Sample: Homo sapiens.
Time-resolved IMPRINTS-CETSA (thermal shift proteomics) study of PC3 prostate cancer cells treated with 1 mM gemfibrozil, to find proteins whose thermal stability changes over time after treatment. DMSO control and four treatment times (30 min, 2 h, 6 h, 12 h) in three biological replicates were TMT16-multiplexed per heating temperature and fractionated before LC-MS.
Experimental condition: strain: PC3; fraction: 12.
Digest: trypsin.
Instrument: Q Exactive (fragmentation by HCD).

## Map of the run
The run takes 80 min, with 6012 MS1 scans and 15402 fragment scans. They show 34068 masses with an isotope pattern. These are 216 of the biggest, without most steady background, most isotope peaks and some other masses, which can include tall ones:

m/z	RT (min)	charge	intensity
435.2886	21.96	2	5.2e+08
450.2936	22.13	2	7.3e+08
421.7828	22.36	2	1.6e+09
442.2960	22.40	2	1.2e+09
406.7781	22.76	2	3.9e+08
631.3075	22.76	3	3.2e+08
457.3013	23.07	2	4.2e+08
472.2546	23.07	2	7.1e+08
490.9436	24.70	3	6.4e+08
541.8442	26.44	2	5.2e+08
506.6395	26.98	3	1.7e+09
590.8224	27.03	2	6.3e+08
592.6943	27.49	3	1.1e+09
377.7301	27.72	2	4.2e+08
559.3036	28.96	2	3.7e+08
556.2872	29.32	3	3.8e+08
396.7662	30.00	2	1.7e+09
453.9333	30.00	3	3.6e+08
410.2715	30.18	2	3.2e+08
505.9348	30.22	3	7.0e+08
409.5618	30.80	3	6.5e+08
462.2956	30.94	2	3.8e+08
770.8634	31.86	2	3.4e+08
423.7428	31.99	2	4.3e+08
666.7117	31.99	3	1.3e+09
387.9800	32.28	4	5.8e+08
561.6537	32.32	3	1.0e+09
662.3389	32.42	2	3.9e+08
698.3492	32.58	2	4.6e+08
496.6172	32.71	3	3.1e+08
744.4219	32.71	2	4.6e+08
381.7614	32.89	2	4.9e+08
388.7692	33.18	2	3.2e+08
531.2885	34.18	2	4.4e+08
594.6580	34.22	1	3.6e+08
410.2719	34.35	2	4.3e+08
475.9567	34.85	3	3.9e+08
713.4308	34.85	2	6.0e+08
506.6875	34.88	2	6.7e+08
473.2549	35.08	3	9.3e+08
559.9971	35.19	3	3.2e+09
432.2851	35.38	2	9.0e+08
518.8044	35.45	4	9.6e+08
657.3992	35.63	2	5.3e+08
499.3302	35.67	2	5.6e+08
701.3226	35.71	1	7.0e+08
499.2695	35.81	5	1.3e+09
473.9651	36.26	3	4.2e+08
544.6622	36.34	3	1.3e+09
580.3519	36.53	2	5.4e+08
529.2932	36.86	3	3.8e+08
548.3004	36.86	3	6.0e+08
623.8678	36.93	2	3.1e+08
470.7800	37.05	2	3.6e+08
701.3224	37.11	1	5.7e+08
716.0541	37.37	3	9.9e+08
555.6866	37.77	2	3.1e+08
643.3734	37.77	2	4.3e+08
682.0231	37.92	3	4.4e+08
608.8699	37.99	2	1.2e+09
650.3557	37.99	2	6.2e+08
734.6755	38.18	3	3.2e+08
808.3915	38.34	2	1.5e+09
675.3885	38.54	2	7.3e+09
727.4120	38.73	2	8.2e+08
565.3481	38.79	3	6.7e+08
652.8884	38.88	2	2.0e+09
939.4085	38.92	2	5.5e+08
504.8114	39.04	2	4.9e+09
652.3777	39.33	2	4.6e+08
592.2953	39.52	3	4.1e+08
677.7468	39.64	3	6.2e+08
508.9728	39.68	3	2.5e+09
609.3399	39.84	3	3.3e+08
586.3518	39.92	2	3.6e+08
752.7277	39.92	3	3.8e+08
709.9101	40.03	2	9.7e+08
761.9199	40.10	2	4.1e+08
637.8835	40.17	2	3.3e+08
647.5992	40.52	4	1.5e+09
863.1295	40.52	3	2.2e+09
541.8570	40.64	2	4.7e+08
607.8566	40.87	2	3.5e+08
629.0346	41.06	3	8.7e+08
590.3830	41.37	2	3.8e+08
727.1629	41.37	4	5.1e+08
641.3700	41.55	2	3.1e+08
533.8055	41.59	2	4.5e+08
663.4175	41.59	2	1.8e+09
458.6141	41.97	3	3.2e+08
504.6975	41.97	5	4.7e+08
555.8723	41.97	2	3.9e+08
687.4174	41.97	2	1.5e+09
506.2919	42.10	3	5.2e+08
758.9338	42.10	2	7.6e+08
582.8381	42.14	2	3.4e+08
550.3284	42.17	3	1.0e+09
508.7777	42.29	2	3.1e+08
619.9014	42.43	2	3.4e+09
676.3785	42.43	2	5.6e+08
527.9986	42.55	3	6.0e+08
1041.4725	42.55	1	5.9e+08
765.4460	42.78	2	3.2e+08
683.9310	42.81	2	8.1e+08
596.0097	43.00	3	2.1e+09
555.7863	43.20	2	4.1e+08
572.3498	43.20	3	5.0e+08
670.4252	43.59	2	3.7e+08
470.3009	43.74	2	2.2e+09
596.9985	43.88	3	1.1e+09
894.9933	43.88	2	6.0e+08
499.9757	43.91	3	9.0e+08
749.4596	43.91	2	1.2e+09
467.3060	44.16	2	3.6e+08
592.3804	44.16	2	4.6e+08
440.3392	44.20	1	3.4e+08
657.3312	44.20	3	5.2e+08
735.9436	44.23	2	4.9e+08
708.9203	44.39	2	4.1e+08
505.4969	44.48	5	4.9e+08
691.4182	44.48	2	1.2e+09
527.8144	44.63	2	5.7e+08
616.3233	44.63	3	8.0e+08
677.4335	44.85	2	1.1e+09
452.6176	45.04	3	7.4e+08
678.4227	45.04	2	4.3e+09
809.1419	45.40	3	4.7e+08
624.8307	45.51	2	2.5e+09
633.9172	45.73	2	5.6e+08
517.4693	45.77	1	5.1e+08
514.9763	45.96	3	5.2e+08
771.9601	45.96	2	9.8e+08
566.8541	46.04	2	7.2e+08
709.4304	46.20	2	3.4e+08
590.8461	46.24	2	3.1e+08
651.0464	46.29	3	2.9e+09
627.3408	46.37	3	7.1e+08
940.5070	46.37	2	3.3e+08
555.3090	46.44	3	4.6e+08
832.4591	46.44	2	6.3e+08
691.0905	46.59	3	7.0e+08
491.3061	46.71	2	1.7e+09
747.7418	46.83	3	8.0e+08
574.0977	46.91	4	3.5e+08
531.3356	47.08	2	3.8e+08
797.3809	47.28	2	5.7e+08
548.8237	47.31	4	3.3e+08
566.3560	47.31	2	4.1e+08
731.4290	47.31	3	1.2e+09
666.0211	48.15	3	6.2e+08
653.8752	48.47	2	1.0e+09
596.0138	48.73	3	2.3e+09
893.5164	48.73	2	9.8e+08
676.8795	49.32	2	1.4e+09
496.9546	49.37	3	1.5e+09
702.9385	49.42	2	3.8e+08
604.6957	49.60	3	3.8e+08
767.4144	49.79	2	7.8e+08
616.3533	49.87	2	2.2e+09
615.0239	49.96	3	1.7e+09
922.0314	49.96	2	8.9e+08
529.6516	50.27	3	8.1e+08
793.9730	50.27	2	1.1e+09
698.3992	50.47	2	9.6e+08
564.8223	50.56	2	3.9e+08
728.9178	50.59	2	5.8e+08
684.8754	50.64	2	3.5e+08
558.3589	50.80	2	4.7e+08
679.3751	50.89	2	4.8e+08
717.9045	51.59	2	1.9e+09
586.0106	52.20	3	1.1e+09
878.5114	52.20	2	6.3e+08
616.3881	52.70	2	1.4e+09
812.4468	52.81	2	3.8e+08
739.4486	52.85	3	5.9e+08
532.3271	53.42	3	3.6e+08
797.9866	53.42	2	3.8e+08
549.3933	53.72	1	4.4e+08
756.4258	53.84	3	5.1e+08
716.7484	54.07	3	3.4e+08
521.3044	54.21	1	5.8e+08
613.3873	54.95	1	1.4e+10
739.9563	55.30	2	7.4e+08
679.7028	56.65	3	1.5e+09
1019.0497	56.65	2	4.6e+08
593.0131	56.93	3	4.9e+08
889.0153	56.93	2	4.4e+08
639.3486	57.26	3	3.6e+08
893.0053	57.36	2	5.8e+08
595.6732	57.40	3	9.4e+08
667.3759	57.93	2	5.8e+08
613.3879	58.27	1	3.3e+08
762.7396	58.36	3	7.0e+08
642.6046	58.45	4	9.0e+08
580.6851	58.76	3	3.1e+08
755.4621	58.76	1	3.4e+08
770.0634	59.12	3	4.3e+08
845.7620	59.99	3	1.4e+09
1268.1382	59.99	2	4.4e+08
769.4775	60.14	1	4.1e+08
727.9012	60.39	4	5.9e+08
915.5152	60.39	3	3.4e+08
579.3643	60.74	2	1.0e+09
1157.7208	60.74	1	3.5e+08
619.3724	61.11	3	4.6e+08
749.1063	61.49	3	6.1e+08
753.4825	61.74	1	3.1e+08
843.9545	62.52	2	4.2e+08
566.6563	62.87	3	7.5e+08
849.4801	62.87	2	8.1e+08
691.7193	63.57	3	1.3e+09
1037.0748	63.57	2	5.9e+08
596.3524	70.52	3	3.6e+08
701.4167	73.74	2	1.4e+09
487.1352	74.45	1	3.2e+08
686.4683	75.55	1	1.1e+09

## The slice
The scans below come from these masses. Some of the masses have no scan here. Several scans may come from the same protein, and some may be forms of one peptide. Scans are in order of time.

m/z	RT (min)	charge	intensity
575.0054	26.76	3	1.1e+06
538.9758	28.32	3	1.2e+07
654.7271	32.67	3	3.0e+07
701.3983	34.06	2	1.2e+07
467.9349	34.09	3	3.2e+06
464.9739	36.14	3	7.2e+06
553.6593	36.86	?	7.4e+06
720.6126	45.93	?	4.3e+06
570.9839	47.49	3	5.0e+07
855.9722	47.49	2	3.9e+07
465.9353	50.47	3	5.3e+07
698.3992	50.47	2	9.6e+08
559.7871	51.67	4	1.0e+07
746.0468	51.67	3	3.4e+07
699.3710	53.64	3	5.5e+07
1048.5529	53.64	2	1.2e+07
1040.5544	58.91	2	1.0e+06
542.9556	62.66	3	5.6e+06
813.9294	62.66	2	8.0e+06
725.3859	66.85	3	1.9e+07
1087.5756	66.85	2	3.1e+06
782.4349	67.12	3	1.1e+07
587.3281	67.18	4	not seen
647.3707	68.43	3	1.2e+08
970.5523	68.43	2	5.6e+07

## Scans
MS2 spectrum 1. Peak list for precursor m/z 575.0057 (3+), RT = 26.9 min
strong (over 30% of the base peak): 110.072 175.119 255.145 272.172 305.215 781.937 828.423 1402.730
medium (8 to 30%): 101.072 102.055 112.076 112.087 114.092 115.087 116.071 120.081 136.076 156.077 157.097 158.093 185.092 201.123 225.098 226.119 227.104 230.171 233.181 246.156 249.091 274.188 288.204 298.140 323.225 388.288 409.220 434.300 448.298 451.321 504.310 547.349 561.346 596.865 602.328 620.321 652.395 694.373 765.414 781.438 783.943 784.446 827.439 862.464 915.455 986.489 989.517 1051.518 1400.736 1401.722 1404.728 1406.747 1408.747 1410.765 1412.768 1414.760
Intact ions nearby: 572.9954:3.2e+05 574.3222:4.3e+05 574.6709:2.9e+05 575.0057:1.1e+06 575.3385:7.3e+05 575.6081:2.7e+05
What it could be:
- [TMTpro]-K[TMTpro]ASPEAASTPR | 0.99
From: Protein PML (PML, P29590)
Peak labels: 102.055 -> Imm-E; 112.087 -> Imm-R-NH3; 158.093 -> y_1-NH3; 175.119 -> y_1; 255.145 -> y_2-NH3; 272.172 -> y_2; 298.140 -> internal PEA; 305.215 -> whole tag; 448.298 -> b_3^2+; 561.346 -> b_5^2+; 596.865 -> b_6^2+; 602.328 -> y_6; 828.423 -> y_8; 915.455 -> y_9; 986.489 -> y_10

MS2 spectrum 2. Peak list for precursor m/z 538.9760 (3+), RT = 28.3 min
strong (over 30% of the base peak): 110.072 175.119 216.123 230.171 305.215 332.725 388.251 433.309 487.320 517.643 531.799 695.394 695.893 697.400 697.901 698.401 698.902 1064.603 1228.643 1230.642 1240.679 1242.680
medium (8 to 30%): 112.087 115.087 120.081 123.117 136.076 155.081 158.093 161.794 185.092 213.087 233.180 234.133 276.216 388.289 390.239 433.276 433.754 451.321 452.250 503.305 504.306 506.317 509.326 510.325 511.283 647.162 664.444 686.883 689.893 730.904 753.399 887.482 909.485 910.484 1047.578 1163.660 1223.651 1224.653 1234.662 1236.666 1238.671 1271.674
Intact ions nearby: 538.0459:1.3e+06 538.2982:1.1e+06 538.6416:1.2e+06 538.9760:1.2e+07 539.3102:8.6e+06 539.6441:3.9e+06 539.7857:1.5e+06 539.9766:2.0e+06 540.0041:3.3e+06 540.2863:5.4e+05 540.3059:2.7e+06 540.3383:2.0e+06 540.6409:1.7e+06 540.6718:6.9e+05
What it could be:
- [TMTpro]-M[Oxidation]VPTSDK[TMTpro]GR | 0.99
From: Elongation factor 2 (EEF2, P13639)
Peak labels: 112.087 -> Imm-R-NH3; 158.093 -> y_1-NH3; 175.119 -> y_1; 305.215 -> whole tag; 332.725 -> y_3^2+; 390.239 -> y_4^2+; 433.754 -> y_5^2+; 452.250 -> b_1; 487.320 -> b_2-CH4SO; 517.643 -> parent-CH4SO^3+; 664.444 -> y_3; 887.482 -> b_6-CH4SO; 1047.578 -> y_7-NH3; 1064.603 -> y_7

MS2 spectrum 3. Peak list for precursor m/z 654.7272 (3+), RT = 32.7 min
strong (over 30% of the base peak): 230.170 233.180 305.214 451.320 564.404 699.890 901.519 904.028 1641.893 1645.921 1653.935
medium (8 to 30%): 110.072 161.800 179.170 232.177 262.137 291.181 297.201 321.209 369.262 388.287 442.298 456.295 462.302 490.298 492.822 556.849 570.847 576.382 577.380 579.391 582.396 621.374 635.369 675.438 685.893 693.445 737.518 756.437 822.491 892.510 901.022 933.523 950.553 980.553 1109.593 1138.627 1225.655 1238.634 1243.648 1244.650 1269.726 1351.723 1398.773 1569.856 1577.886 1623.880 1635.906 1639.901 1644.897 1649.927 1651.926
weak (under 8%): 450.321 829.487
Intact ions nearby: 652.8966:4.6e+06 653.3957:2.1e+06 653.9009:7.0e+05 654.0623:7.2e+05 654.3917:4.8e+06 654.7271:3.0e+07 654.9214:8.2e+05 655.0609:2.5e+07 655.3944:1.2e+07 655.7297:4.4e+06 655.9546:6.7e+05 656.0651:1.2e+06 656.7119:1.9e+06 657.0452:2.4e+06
What it could be:
- [TMTpro]-K[TMTpro]SSTQEEIK[TMTpro] | 0.99
From: Cofilin-2 (CFL2, Q9Y281)
Peak labels: 305.214 -> whole tag; 369.262 -> b_1^2+; 451.320 -> y_1; 456.295 -> b_3^2+; 564.404 -> y_2; 570.847 -> b_5^2+; 635.369 -> b_6^2+; 675.438 -> y_3-H2O; 693.445 -> y_3; 699.890 -> b_7^2+; 737.518 -> b_1; 756.437 -> b_8^2+; 822.491 -> y_4; 933.523 -> y_5-NH3; 950.553 -> y_5; 1138.627 -> y_7; 1225.655 -> y_8; 1269.726 -> b_6; 1398.773 -> b_7

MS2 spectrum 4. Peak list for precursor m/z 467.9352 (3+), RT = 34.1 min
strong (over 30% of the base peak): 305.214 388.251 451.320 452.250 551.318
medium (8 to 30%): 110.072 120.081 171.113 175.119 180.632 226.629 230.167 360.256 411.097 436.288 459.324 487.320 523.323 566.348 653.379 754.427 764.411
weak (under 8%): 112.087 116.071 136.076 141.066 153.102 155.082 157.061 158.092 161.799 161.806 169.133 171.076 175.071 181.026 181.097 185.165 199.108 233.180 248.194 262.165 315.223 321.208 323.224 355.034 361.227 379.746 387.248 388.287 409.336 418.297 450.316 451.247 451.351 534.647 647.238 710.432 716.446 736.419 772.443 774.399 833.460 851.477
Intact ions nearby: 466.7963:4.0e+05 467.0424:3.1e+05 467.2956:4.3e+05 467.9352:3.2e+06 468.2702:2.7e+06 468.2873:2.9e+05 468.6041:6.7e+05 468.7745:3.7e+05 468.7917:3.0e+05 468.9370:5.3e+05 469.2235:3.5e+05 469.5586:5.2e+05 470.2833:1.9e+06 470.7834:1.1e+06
Relative to scan 2, this peptide measures about 213.12 Da lighter. Recurring here: scan 2's b_1. Moved by the same mass: that scan's y_3 to 451.320 (y_1 here), y_7 to 851.477 (y_5 here).
What it could be:
- [TMTpro]-M[Oxidation]VPTSDK[TMTpro] | 0.99
From: Elongation factor 2 (EEF2, P13639)
Peak labels: 305.214 -> whole tag; 451.320 -> y_1; 452.250 -> b_1; 487.320 -> b_2-CH4SO; 523.323 -> a_2; 551.318 -> b_2; 566.348 -> y_2; 653.379 -> y_3; 736.419 -> y_4-H2O; 754.427 -> y_4; 851.477 -> y_5

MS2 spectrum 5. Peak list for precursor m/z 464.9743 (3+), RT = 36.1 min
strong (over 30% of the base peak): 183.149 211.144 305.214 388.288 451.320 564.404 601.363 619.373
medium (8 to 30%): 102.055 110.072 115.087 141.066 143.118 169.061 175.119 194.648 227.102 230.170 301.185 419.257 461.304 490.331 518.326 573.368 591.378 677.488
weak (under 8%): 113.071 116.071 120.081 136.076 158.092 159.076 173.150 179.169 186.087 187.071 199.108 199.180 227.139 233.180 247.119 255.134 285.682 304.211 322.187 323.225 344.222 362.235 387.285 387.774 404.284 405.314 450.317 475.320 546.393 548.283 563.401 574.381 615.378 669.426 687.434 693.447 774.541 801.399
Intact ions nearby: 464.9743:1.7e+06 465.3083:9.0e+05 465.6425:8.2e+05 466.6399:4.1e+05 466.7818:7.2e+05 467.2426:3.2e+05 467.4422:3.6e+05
What it could be:
- EGK[TMTpro]PLLK[TMTpro] | 0.99
From: Elongation factor 2 (EEF2, P13639)
Peak labels: 102.055 -> a_1; 159.076 -> a_2; 169.061 -> b_2-H2O; 187.071 -> b_2; 301.185 -> b_3-H2O^2+; 305.214 -> whole tag; 387.774 -> y_4^2+; 451.320 -> y_1; 546.393 -> y_2-H2O; 564.404 -> y_2; 591.378 -> a_3; 601.363 -> b_3-H2O; 619.373 -> b_3; 677.488 -> y_3; 774.541 -> y_4

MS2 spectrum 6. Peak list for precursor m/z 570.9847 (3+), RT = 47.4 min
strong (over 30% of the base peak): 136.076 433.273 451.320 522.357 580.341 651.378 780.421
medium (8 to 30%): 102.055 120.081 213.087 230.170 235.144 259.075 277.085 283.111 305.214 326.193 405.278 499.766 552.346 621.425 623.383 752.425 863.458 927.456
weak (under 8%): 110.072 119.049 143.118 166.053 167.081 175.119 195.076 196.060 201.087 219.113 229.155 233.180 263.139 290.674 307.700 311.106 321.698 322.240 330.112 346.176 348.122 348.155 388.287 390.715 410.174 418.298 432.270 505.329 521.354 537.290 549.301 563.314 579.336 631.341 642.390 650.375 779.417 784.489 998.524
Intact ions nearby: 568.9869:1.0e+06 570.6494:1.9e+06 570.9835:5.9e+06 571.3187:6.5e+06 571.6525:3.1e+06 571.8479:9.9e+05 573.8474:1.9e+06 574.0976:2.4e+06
What it could be:
- [TMTpro]-QFAEM[Oxidation]YVAK[TMTpro] | 0.99
From: Elongation factor 2 (EEF2, P13639)
Peak labels: 102.055 -> Imm-E; 120.081 -> Imm-F; 136.076 -> Imm-Y; 201.087 -> internal AE; 219.113 -> internal FA; 235.144 -> internal YV-CO; 259.075 -> internal EM[Oxidation]-H2O; 263.139 -> internal YV; 277.085 -> internal EM[Oxidation]; 283.111 -> internal M[Oxidation]Y-CO; 305.214 -> whole tag; 311.106 -> internal M[Oxidation]Y; 330.112 -> internal AEM[Oxidation]-H2O; 348.122 -> internal AEM[Oxidation]; 348.155 -> internal FAE; 405.278 -> a_1; 410.174 -> internal M[Oxidation]YV; 433.273 -> b_1; 451.320 -> y_1; 505.329 -> y_2-NH3; 522.357 -> y_2; 552.346 -> a_2; 563.314 -> b_2-NH3; 580.341 -> b_2; 621.425 -> y_3; 623.383 -> a_3; 651.378 -> b_3; 752.425 -> a_4; 780.421 -> b_4; 784.489 -> y_4; 863.458 -> b_5-CH4SO; 927.456 -> b_5

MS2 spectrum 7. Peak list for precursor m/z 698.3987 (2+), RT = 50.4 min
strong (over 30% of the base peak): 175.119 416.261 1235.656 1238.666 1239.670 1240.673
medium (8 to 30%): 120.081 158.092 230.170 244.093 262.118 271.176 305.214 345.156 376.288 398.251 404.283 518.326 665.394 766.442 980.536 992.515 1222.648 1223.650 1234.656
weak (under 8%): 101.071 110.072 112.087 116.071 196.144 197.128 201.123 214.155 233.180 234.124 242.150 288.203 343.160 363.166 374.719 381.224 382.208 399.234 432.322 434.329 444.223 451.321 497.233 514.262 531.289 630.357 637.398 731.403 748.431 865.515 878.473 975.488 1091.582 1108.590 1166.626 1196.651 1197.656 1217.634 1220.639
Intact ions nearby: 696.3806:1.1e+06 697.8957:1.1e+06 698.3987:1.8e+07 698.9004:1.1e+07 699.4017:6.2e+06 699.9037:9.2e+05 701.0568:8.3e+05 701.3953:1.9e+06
What it could be:
- [TMTpro]-VNFTVDQIR | 0.99
From: Elongation factor 2 (EEF2, P13639)
Peak labels: 101.071 -> Imm-Q; 112.087 -> Imm-R-NH3; 120.081 -> Imm-F; 158.092 -> y_1-NH3; 175.119 -> y_1; 201.123 -> internal TV; 214.155 -> internal QI-CO; 234.124 -> internal NF-CO; 242.150 -> internal QI; 244.093 -> internal DQ; 262.118 -> internal NF; 271.176 -> y_2-NH3; 288.203 -> y_2; 305.214 -> whole tag; 343.160 -> internal VDQ; 345.156 -> internal NFT-H2O; 363.166 -> internal NFT; 376.288 -> a_1; 398.251 -> y_3-H2O; 399.234 -> y_3-NH3; 404.283 -> b_1; 416.261 -> y_3; 514.262 -> y_4-NH3; 518.326 -> b_2; 531.289 -> y_4; 630.357 -> y_5; 637.398 -> a_3; 665.394 -> b_3; 731.403 -> y_6; 748.431 -> b_4-H2O; 766.442 -> b_4; 865.515 -> b_5; 878.473 -> y_7; 975.488 -> y_8-NH3; 980.536 -> b_6; 992.515 -> y_8; 1108.590 -> b_7

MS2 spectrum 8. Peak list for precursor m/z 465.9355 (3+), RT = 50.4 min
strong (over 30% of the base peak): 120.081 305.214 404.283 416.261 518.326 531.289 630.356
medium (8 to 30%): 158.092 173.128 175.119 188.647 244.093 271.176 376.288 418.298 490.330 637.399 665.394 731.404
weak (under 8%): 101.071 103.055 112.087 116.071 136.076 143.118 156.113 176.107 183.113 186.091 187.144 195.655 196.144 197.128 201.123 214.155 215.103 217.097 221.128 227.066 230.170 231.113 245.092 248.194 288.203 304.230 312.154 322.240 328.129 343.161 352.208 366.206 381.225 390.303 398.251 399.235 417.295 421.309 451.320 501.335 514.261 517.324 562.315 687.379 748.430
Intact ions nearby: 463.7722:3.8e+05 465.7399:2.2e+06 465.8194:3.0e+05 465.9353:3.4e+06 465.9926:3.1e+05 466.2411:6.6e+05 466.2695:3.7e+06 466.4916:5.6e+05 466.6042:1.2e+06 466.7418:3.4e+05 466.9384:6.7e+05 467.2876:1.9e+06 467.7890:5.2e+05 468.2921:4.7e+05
Same neutral mass as scan 7, at another charge and at about the same time. Recurring here: scan 7's b_2, b_3, y_1, y_2, y_3, y_4, y_5 and y_6.
What it could be:
- [TMTpro]-VNFTVDQIR | 0.99
From: Elongation factor 2 (EEF2, P13639)
Peak labels: 101.071 -> Imm-Q; 112.087 -> Imm-R-NH3; 120.081 -> Imm-F; 158.092 -> y_1-NH3; 173.128 -> internal TV-CO; 175.119 -> y_1; 183.113 -> internal TV-H2O; 201.123 -> internal TV; 215.103 -> internal VD; 244.093 -> internal DQ; 271.176 -> y_2-NH3; 288.203 -> y_2; 305.214 -> whole tag; 343.161 -> internal VDQ; 366.206 -> y_6^2+; 376.288 -> a_1; 398.251 -> y_3-H2O; 399.235 -> y_3-NH3; 404.283 -> b_1; 416.261 -> y_3; 490.330 -> a_2; 514.261 -> y_4-NH3; 518.326 -> b_2; 531.289 -> y_4; 630.356 -> y_5; 637.399 -> a_3; 665.394 -> b_3; 731.404 -> y_6; 748.430 -> b_4-H2O

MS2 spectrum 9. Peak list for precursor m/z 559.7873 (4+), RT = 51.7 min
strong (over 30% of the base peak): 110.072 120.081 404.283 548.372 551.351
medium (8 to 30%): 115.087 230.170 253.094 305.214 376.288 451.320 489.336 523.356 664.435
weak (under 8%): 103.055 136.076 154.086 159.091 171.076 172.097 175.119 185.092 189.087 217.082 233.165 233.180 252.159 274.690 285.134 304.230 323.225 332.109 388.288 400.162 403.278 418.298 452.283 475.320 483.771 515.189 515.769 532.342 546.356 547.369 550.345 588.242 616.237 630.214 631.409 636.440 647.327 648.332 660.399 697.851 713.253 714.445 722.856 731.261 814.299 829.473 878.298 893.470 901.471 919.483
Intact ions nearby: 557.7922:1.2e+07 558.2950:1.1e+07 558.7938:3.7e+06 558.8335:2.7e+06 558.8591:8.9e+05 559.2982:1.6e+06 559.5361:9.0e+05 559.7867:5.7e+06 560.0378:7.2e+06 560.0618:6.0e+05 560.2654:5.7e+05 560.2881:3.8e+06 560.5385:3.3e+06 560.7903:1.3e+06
What it could be:
- [TMTpro]-VFITDDFHDM[Oxidation]M[Oxidation]PK[TMTpro] | 0.99
From: Endoplasmin (HSP90B1, P14625)
Peak labels: 110.072 -> Imm-H; 120.081 -> Imm-F; 189.087 -> internal TD-CO; 217.082 -> internal TD; 253.094 -> internal HD; 274.690 -> y_2^2+; 285.134 -> internal FH; 305.214 -> whole tag; 332.109 -> internal TDD; 376.288 -> a_1; 400.162 -> internal DFH; 404.283 -> b_1; 451.320 -> y_1; 515.189 -> internal DDFH; 523.356 -> a_2; 548.372 -> y_2; 551.351 -> b_2; 631.409 -> y_3-CH4SO; 636.440 -> a_3; 664.435 -> b_3; 697.851 -> b_9^2+; 893.470 -> y_5-CH4SO

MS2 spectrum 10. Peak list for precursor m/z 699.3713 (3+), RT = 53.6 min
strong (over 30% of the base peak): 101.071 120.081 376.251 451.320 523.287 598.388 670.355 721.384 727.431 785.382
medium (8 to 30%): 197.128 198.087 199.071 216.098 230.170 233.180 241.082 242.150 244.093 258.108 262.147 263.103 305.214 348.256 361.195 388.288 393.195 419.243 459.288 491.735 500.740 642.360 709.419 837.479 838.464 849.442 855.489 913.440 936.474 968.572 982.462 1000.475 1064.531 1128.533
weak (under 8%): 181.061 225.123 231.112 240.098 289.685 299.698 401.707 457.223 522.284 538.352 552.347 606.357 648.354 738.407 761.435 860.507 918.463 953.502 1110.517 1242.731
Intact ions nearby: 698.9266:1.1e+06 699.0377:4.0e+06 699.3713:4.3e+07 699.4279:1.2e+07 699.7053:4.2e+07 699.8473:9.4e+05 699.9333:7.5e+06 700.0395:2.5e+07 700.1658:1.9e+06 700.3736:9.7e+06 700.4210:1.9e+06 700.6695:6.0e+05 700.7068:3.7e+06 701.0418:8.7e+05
What it could be:
- [TMTpro]-AM[Oxidation]FDQSQIQEFK[TMTpro] | 0.99
From: Myosin regulatory light chain 12A (MYL12A, P19105) (or a close relative)
Peak labels: 101.071 -> Imm-Q; 120.081 -> Imm-F; 198.087 -> internal QS-H2O; 216.098 -> internal QS; 240.098 -> internal QE-H2O; 242.150 -> internal QI; 244.093 -> internal DQ; 258.108 -> internal QE; 263.103 -> internal FD; 299.698 -> y_2^2+; 305.214 -> whole tag; 348.256 -> a_1; 376.251 -> b_1; 419.243 -> y_4-H2O^2+; 451.320 -> y_1; 459.288 -> b_2-CH4SO; 523.287 -> b_2; 598.388 -> y_2; 606.357 -> b_3-CH4SO; 642.360 -> a_3; 670.355 -> b_3; 709.419 -> y_3-H2O; 721.384 -> b_4-CH4SO; 727.431 -> y_3; 785.382 -> b_4; 837.479 -> y_4-H2O; 838.464 -> y_4-NH3; 849.442 -> b_5-CH4SO; 855.489 -> y_4; 913.440 -> b_5; 936.474 -> b_6-CH4SO; 968.572 -> y_5; 982.462 -> b_6-H2O; 1000.475 -> b_6; 1064.531 -> b_7-CH4SO; 1110.517 -> b_7-H2O; 1128.533 -> b_7

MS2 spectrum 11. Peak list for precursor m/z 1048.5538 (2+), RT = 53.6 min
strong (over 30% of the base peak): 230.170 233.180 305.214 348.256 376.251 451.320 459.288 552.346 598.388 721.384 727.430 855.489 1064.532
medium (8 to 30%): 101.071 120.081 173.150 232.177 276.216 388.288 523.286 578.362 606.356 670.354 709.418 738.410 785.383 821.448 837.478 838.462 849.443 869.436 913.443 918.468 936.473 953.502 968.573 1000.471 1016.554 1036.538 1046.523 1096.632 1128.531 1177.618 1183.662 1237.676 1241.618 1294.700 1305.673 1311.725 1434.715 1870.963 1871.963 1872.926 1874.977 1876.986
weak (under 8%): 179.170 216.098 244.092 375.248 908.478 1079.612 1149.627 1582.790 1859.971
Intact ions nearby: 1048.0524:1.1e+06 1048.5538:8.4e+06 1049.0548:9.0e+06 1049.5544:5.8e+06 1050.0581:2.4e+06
The same neutral mass as scan 10, in a different charge state and at about the same time. The peaks in common include scan 10's b_5, b_6, b_7, y_1, y_2, y_3, y_4 and y_5.
What it could be:
- [TMTpro]-AM[Oxidation]FDQSQIQEFK[TMTpro] | 0.99
From: Myosin regulatory light chain 12A (MYL12A, P19105) (or a close relative)
Peak labels: 101.071 -> Imm-Q; 120.081 -> Imm-F; 216.098 -> internal QS; 244.092 -> internal DQ; 305.214 -> whole tag; 348.256 -> a_1; 376.251 -> b_1; 451.320 -> y_1; 459.288 -> b_2-CH4SO; 523.286 -> b_2; 598.388 -> y_2; 606.356 -> b_3-CH4SO; 670.354 -> b_3; 709.418 -> y_3-H2O; 721.384 -> b_4-CH4SO; 727.430 -> y_3; 785.383 -> b_4; 837.478 -> y_4-H2O; 838.462 -> y_4-NH3; 849.443 -> b_5-CH4SO; 855.489 -> y_4; 913.443 -> b_5; 936.473 -> b_6-CH4SO; 968.573 -> y_5; 1000.471 -> b_6; 1016.554 -> parent-CH4SO^2+; 1064.532 -> b_7-CH4SO; 1079.612 -> y_6-NH3; 1096.632 -> y_6; 1128.531 -> b_7; 1177.618 -> b_8-CH4SO; 1183.662 -> y_7; 1241.618 -> b_8; 1294.700 -> y_8-NH3; 1305.673 -> b_9-CH4SO; 1311.725 -> y_8; 1434.715 -> b_10-CH4SO

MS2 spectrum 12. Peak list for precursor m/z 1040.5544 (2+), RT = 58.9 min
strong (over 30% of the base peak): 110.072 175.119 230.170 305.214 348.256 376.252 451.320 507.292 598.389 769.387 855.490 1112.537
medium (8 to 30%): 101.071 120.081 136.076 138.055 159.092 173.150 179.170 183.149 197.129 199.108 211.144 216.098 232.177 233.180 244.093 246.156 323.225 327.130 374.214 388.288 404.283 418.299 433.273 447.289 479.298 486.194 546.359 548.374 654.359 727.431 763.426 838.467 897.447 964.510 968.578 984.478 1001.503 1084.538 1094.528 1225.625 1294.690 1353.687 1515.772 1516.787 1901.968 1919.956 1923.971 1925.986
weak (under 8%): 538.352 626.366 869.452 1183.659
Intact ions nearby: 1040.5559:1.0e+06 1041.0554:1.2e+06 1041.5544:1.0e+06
Against scan 10, this peptide measures about 16.00 Da lighter. Recurring here: scan 10's b_1, y_1, y_2, y_3, y_4 and y_5. Shifted by that mass: that scan's b_2 to 507.292, b_3 to 654.359, b_4 to 769.387, b_5 to 897.447, b_6 to 984.478.
What it could be:
- [TMTpro]-AMFDQSQIQEFK[TMTpro] | 0.99
From: Myosin regulatory light chain 12A (MYL12A, P19105) (or a close relative)
Peak labels: 101.071 -> Imm-Q; 120.081 -> Imm-F; 216.098 -> internal QS; 244.093 -> internal DQ; 305.214 -> whole tag; 348.256 -> a_1; 376.252 -> b_1; 451.320 -> y_1; 479.298 -> a_2; 507.292 -> b_2; 598.389 -> y_2; 626.366 -> a_3; 654.359 -> b_3; 727.431 -> y_3; 769.387 -> b_4; 838.467 -> y_4-NH3; 855.490 -> y_4; 869.452 -> a_5; 897.447 -> b_5; 968.578 -> y_5; 984.478 -> b_6; 1084.538 -> a_7; 1094.528 -> b_7-H2O; 1112.537 -> b_7; 1183.659 -> y_7; 1225.625 -> b_8; 1294.690 -> y_8-NH3; 1353.687 -> b_9

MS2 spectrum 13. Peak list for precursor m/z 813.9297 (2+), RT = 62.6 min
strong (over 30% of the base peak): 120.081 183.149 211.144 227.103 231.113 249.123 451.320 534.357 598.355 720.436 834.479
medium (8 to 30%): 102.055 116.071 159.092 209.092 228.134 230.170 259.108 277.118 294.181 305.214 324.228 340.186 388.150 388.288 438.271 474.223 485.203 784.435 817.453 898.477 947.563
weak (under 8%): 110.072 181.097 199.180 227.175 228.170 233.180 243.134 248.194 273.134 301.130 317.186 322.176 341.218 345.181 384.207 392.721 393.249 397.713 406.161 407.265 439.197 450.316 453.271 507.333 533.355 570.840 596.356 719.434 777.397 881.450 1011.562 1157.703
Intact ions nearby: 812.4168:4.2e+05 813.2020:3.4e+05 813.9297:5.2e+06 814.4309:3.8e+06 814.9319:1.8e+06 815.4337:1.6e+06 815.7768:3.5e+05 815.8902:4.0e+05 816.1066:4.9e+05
What it could be:
- EFEPLLNWM[Oxidation]K[TMTpro] | 0.99
From: Endoplasmin (HSP90B1, P14625)
Peak labels: 102.055 -> a_1; 120.081 -> Imm-F; 159.092 -> Imm-W; 249.123 -> a_2; 259.108 -> b_2-H2O; 277.118 -> b_2; 305.214 -> whole tag; 322.176 -> internal EPL-H2O; 324.228 -> internal PLL; 340.186 -> internal EPL; 341.218 -> internal LLN; 388.150 -> b_3-H2O; 406.161 -> b_3; 438.271 -> internal PLLN; 451.320 -> y_1; 453.271 -> internal EPLL; 485.203 -> b_4-H2O; 534.357 -> y_2-CH4SO; 598.355 -> y_2; 720.436 -> y_3-CH4SO; 784.435 -> y_3; 834.479 -> y_4-CH4SO; 881.450 -> y_4-NH3; 898.477 -> y_4; 947.563 -> y_5-CH4SO; 1011.562 -> y_5; 1157.703 -> y_7-CH4SO

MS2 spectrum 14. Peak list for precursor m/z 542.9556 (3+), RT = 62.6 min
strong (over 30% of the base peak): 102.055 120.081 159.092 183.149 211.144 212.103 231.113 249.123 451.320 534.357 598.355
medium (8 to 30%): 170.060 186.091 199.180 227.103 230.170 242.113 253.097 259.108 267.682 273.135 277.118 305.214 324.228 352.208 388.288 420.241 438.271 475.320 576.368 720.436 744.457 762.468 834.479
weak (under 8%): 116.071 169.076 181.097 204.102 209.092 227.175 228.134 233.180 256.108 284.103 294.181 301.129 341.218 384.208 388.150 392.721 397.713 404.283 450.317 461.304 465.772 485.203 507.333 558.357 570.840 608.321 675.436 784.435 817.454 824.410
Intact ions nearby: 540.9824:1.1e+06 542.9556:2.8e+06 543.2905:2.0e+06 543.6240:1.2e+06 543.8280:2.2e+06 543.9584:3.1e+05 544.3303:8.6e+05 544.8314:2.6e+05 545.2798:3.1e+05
What it could be:
- EFEPLLNWM[Oxidation]K[TMTpro] | 0.45
- something unlisted | 0.55
From: Endoplasmin (HSP90B1, P14625), if the peptide is right
Peak labels: 102.055 -> a_1; 120.081 -> Imm-F; 159.092 -> Imm-W; 183.149 -> internal PL-CO; 199.180 -> internal LL-CO; 209.092 -> internal EP-H2O; 211.144 -> internal PL; 227.103 -> internal EP; 227.175 -> internal LL; 228.134 -> internal LN; 249.123 -> a_2; 259.108 -> b_2-H2O; 273.135 -> internal NW-CO; 277.118 -> b_2; 301.129 -> internal NW; 305.214 -> whole tag; 324.228 -> internal PLL; 341.218 -> internal LLN; 384.208 -> y_3-NH3^2+; 388.150 -> b_3-H2O; 392.721 -> y_3^2+; 438.271 -> internal PLLN; 451.320 -> y_1; 485.203 -> b_4-H2O; 534.357 -> y_2-CH4SO; 598.355 -> y_2; 720.436 -> y_3-CH4SO; 784.435 -> y_3; 834.479 -> y_4-CH4SO

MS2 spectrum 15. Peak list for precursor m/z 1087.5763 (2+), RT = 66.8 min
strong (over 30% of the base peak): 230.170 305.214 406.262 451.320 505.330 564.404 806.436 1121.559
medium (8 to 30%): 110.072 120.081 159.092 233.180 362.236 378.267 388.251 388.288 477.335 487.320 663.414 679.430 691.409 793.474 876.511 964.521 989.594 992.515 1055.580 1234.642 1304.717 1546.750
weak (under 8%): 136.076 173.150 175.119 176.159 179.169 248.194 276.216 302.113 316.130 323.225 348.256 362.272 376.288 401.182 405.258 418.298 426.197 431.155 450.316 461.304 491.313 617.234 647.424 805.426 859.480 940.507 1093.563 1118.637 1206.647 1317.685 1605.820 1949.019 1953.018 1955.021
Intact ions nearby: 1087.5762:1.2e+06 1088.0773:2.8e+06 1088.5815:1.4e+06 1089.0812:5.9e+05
What it could be:
- [TMTpro]-TVWDWELM[Oxidation]NDIK[TMTpro] | 0.99
From: Endoplasmin (HSP90B1, P14625)
Peak labels: 159.092 -> Imm-W; 302.113 -> internal WD; 305.214 -> whole tag; 316.130 -> internal WE; 378.267 -> a_1; 401.182 -> internal VWD; 406.262 -> b_1; 431.155 -> internal DWE; 451.320 -> y_1; 477.335 -> a_2; 487.320 -> b_2-H2O; 505.330 -> b_2; 564.404 -> y_2; 617.234 -> internal WDWE; 663.414 -> a_3; 679.430 -> y_3; 691.409 -> b_3; 793.474 -> y_4; 806.436 -> b_4; 876.511 -> y_5-CH4SO; 940.507 -> y_5; 964.521 -> a_5; 989.594 -> y_6-CH4SO; 992.515 -> b_5; 1055.580 -> parent-CH4SO^2+; 1093.563 -> a_6; 1118.637 -> y_7-CH4SO; 1121.559 -> b_6; 1206.647 -> a_7; 1234.642 -> b_7; 1304.717 -> y_8-CH4SO; 1317.685 -> b_8-CH4SO; 1546.750 -> b_10-CH4SO; 1605.820 -> y_10-CH4SO

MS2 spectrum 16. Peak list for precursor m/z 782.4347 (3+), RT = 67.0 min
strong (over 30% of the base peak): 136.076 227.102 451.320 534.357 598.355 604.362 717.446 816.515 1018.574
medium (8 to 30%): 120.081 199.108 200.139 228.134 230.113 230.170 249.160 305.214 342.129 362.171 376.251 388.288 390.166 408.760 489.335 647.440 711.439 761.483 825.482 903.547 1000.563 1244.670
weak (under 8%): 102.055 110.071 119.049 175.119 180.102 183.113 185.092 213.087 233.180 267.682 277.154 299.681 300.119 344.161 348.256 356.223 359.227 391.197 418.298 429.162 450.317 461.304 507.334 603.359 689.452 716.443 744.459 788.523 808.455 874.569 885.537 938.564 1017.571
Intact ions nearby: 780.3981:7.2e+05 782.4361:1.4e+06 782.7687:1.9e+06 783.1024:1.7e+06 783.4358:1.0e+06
What it could be:
- [TMTpro]-ALDLVSDPEYINLM[Oxidation]K[TMTpro] | 0.99
From: Ubiquitin carboxyl-terminal hydrolase MINDY-3 (MINDY3, Q9H8M7)
Peak labels: 102.055 -> Imm-E; 136.076 -> Imm-Y; 185.092 -> internal DP-CO; 199.108 -> internal PE-CO; 200.139 -> internal IN-CO; 213.087 -> internal DP; 227.102 -> internal PE; 228.134 -> internal IN; 249.160 -> internal YI-CO; 267.682 -> y_2-CH4SO^2+; 277.154 -> internal YI; 299.681 -> y_2^2+; 300.119 -> internal SDP; 305.214 -> whole tag; 342.129 -> internal DPE; 348.256 -> a_1; 356.223 -> y_3^2+; 376.251 -> b_1; 390.166 -> internal PEY; 391.197 -> internal YIN; 429.162 -> internal SDPE; 451.320 -> y_1; 489.335 -> b_2; 534.357 -> y_2-CH4SO; 598.355 -> y_2; 604.362 -> b_3; 647.440 -> y_3-CH4SO; 689.452 -> a_4; 711.439 -> y_3; 717.446 -> b_4; 761.483 -> y_4-CH4SO; 788.523 -> a_5; 808.455 -> y_4-NH3; 816.515 -> b_5; 825.482 -> y_4; 874.569 -> y_5-CH4SO; 885.537 -> b_6-H2O; 903.547 -> b_6; 938.564 -> y_5; 1000.563 -> b_7-H2O; 1018.574 -> b_7; 1244.670 -> b_9

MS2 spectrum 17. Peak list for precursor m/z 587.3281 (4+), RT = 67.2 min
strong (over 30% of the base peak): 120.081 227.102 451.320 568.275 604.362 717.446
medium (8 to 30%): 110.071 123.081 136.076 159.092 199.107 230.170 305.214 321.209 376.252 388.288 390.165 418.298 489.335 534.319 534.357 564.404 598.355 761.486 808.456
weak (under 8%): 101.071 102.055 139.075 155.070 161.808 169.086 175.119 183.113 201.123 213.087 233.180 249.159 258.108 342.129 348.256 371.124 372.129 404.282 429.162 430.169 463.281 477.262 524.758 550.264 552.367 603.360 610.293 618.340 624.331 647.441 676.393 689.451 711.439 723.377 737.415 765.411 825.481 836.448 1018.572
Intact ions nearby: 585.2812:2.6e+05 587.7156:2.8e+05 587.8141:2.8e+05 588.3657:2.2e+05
What it could be:
- [TMTpro]-ALDLVSDPEYINLM[Oxidation]K[TMTpro] with an M+1 precursor | 0.99
From: Ubiquitin carboxyl-terminal hydrolase MINDY-3 (MINDY3, Q9H8M7)
Peak labels: 102.055 -> Imm-E; 136.076 -> Imm-Y; 305.214 -> whole tag; 342.129 -> internal DPE; 348.256 -> a_1; 376.252 -> b_1; 390.165 -> internal PEY; 429.162 -> internal SDPE; 451.320 -> y_1; 489.335 -> b_2; 534.357 -> y_2-CH4SO; 598.355 -> y_2; 604.362 -> b_3; 647.441 -> y_3-CH4SO; 689.451 -> a_4; 711.439 -> y_3; 717.446 -> b_4; 761.486 -> y_4-CH4SO; 808.456 -> y_4-NH3; 825.481 -> y_4; 1018.572 -> b_7

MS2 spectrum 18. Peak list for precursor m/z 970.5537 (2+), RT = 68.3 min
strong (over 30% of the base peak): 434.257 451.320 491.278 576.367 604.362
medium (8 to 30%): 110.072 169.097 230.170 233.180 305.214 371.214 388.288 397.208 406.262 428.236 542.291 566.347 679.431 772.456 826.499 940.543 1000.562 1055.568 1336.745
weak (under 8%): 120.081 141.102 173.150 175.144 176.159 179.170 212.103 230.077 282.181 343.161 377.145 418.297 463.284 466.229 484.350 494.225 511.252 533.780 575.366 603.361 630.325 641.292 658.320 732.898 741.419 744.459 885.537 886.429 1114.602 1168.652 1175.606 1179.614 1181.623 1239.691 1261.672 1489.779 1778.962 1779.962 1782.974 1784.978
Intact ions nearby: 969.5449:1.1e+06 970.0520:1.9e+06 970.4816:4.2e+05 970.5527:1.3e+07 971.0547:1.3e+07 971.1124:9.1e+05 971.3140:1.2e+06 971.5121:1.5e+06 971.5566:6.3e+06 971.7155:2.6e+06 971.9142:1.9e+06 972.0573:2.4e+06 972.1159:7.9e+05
What it could be:
- [TMTpro]-EGIPALDNFLDK[TMTpro] | 0.99
From: Elongation factor 2 (EEF2, P13639)
Peak labels: 120.081 -> Imm-F; 141.102 -> internal PA-CO; 169.097 -> internal PA; 230.077 -> internal DN; 282.181 -> internal IPA; 305.214 -> whole tag; 343.161 -> internal LDN; 377.145 -> internal DNF; 397.208 -> internal PALD; 406.262 -> a_1; 434.257 -> b_1; 451.320 -> y_1; 463.284 -> a_2; 491.278 -> b_2; 511.252 -> internal PALDN; 566.347 -> y_2; 576.367 -> a_3; 604.362 -> b_3; 658.320 -> internal PALDNF; 679.431 -> y_3; 744.459 -> a_5; 772.456 -> b_5; 826.499 -> y_4; 885.537 -> b_6; 940.543 -> y_5; 1000.562 -> b_7; 1055.568 -> y_6; 1114.602 -> b_8; 1168.652 -> y_7; 1239.691 -> y_8; 1261.672 -> b_9; 1336.745 -> y_9; 1489.779 -> b_11

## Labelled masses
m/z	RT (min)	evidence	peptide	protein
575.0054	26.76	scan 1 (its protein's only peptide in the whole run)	[TMTpro]-K[TMTpro]ASPEAASTPR	PML (rests on one peptide)
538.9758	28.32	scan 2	[TMTpro]-M[Oxidation]VPTSDK[TMTpro]GR	EEF2
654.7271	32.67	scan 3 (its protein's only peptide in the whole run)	[TMTpro]-K[TMTpro]SSTQEEIK[TMTpro]	CFL2 (rests on one peptide)
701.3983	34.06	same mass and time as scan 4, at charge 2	[TMTpro]-M[Oxidation]VPTSDK[TMTpro]	EEF2
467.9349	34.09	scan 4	[TMTpro]-M[Oxidation]VPTSDK[TMTpro]	EEF2
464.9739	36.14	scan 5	EGK[TMTpro]PLLK[TMTpro]	EEF2
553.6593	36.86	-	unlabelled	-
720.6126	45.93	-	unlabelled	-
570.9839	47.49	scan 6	[TMTpro]-QFAEM[Oxidation]YVAK[TMTpro]	EEF2
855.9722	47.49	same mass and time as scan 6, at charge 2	[TMTpro]-QFAEM[Oxidation]YVAK[TMTpro]	EEF2
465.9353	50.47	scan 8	[TMTpro]-VNFTVDQIR	EEF2
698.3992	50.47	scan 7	[TMTpro]-VNFTVDQIR	EEF2
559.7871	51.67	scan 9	[TMTpro]-VFITDDFHDM[Oxidation]M[Oxidation]PK[TMTpro]	HSP90B1
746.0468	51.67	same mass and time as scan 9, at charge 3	[TMTpro]-VFITDDFHDM[Oxidation]M[Oxidation]PK[TMTpro]	HSP90B1
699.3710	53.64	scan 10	[TMTpro]-AM[Oxidation]FDQSQIQEFK[TMTpro]	MYL12A (or a close relative)
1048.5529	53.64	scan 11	[TMTpro]-AM[Oxidation]FDQSQIQEFK[TMTpro]	MYL12A (or a close relative)
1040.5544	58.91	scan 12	[TMTpro]-AMFDQSQIQEFK[TMTpro]	MYL12A (or a close relative)
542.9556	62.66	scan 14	EFEPLLNWM[Oxidation]K[TMTpro] (only a guess)	HSP90B1, if the peptide is right
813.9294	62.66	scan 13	EFEPLLNWM[Oxidation]K[TMTpro]	HSP90B1
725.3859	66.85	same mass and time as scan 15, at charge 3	[TMTpro]-TVWDWELM[Oxidation]NDIK[TMTpro]	HSP90B1
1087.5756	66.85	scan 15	[TMTpro]-TVWDWELM[Oxidation]NDIK[TMTpro]	HSP90B1
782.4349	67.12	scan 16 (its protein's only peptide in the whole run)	[TMTpro]-ALDLVSDPEYINLM[Oxidation]K[TMTpro]	MINDY3 (rests on one peptide)
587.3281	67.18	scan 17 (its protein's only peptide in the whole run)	[TMTpro]-ALDLVSDPEYINLM[Oxidation]K[TMTpro] with an M+1 precursor	MINDY3 (rests on one peptide)
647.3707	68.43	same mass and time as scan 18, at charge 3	[TMTpro]-EGIPALDNFLDK[TMTpro]	EEF2
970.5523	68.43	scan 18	[TMTpro]-EGIPALDNFLDK[TMTpro]	EEF2

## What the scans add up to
- Scans 2, 4, 5, 6, 7, 8 and 18: 6 peptides of Elongation factor 2 (EEF2, P13639). These scans cover residues 2-10, 227-235, 331-337, 401-409 and 846-857 of its 858 residues.
- Scans 9, 13 and 15: 3 peptides of Endoplasmin (HSP90B1, P14625). These scans cover residues 329-340, 416-428 and 614-623 of its 803 residues. Scan 14 may belong here too.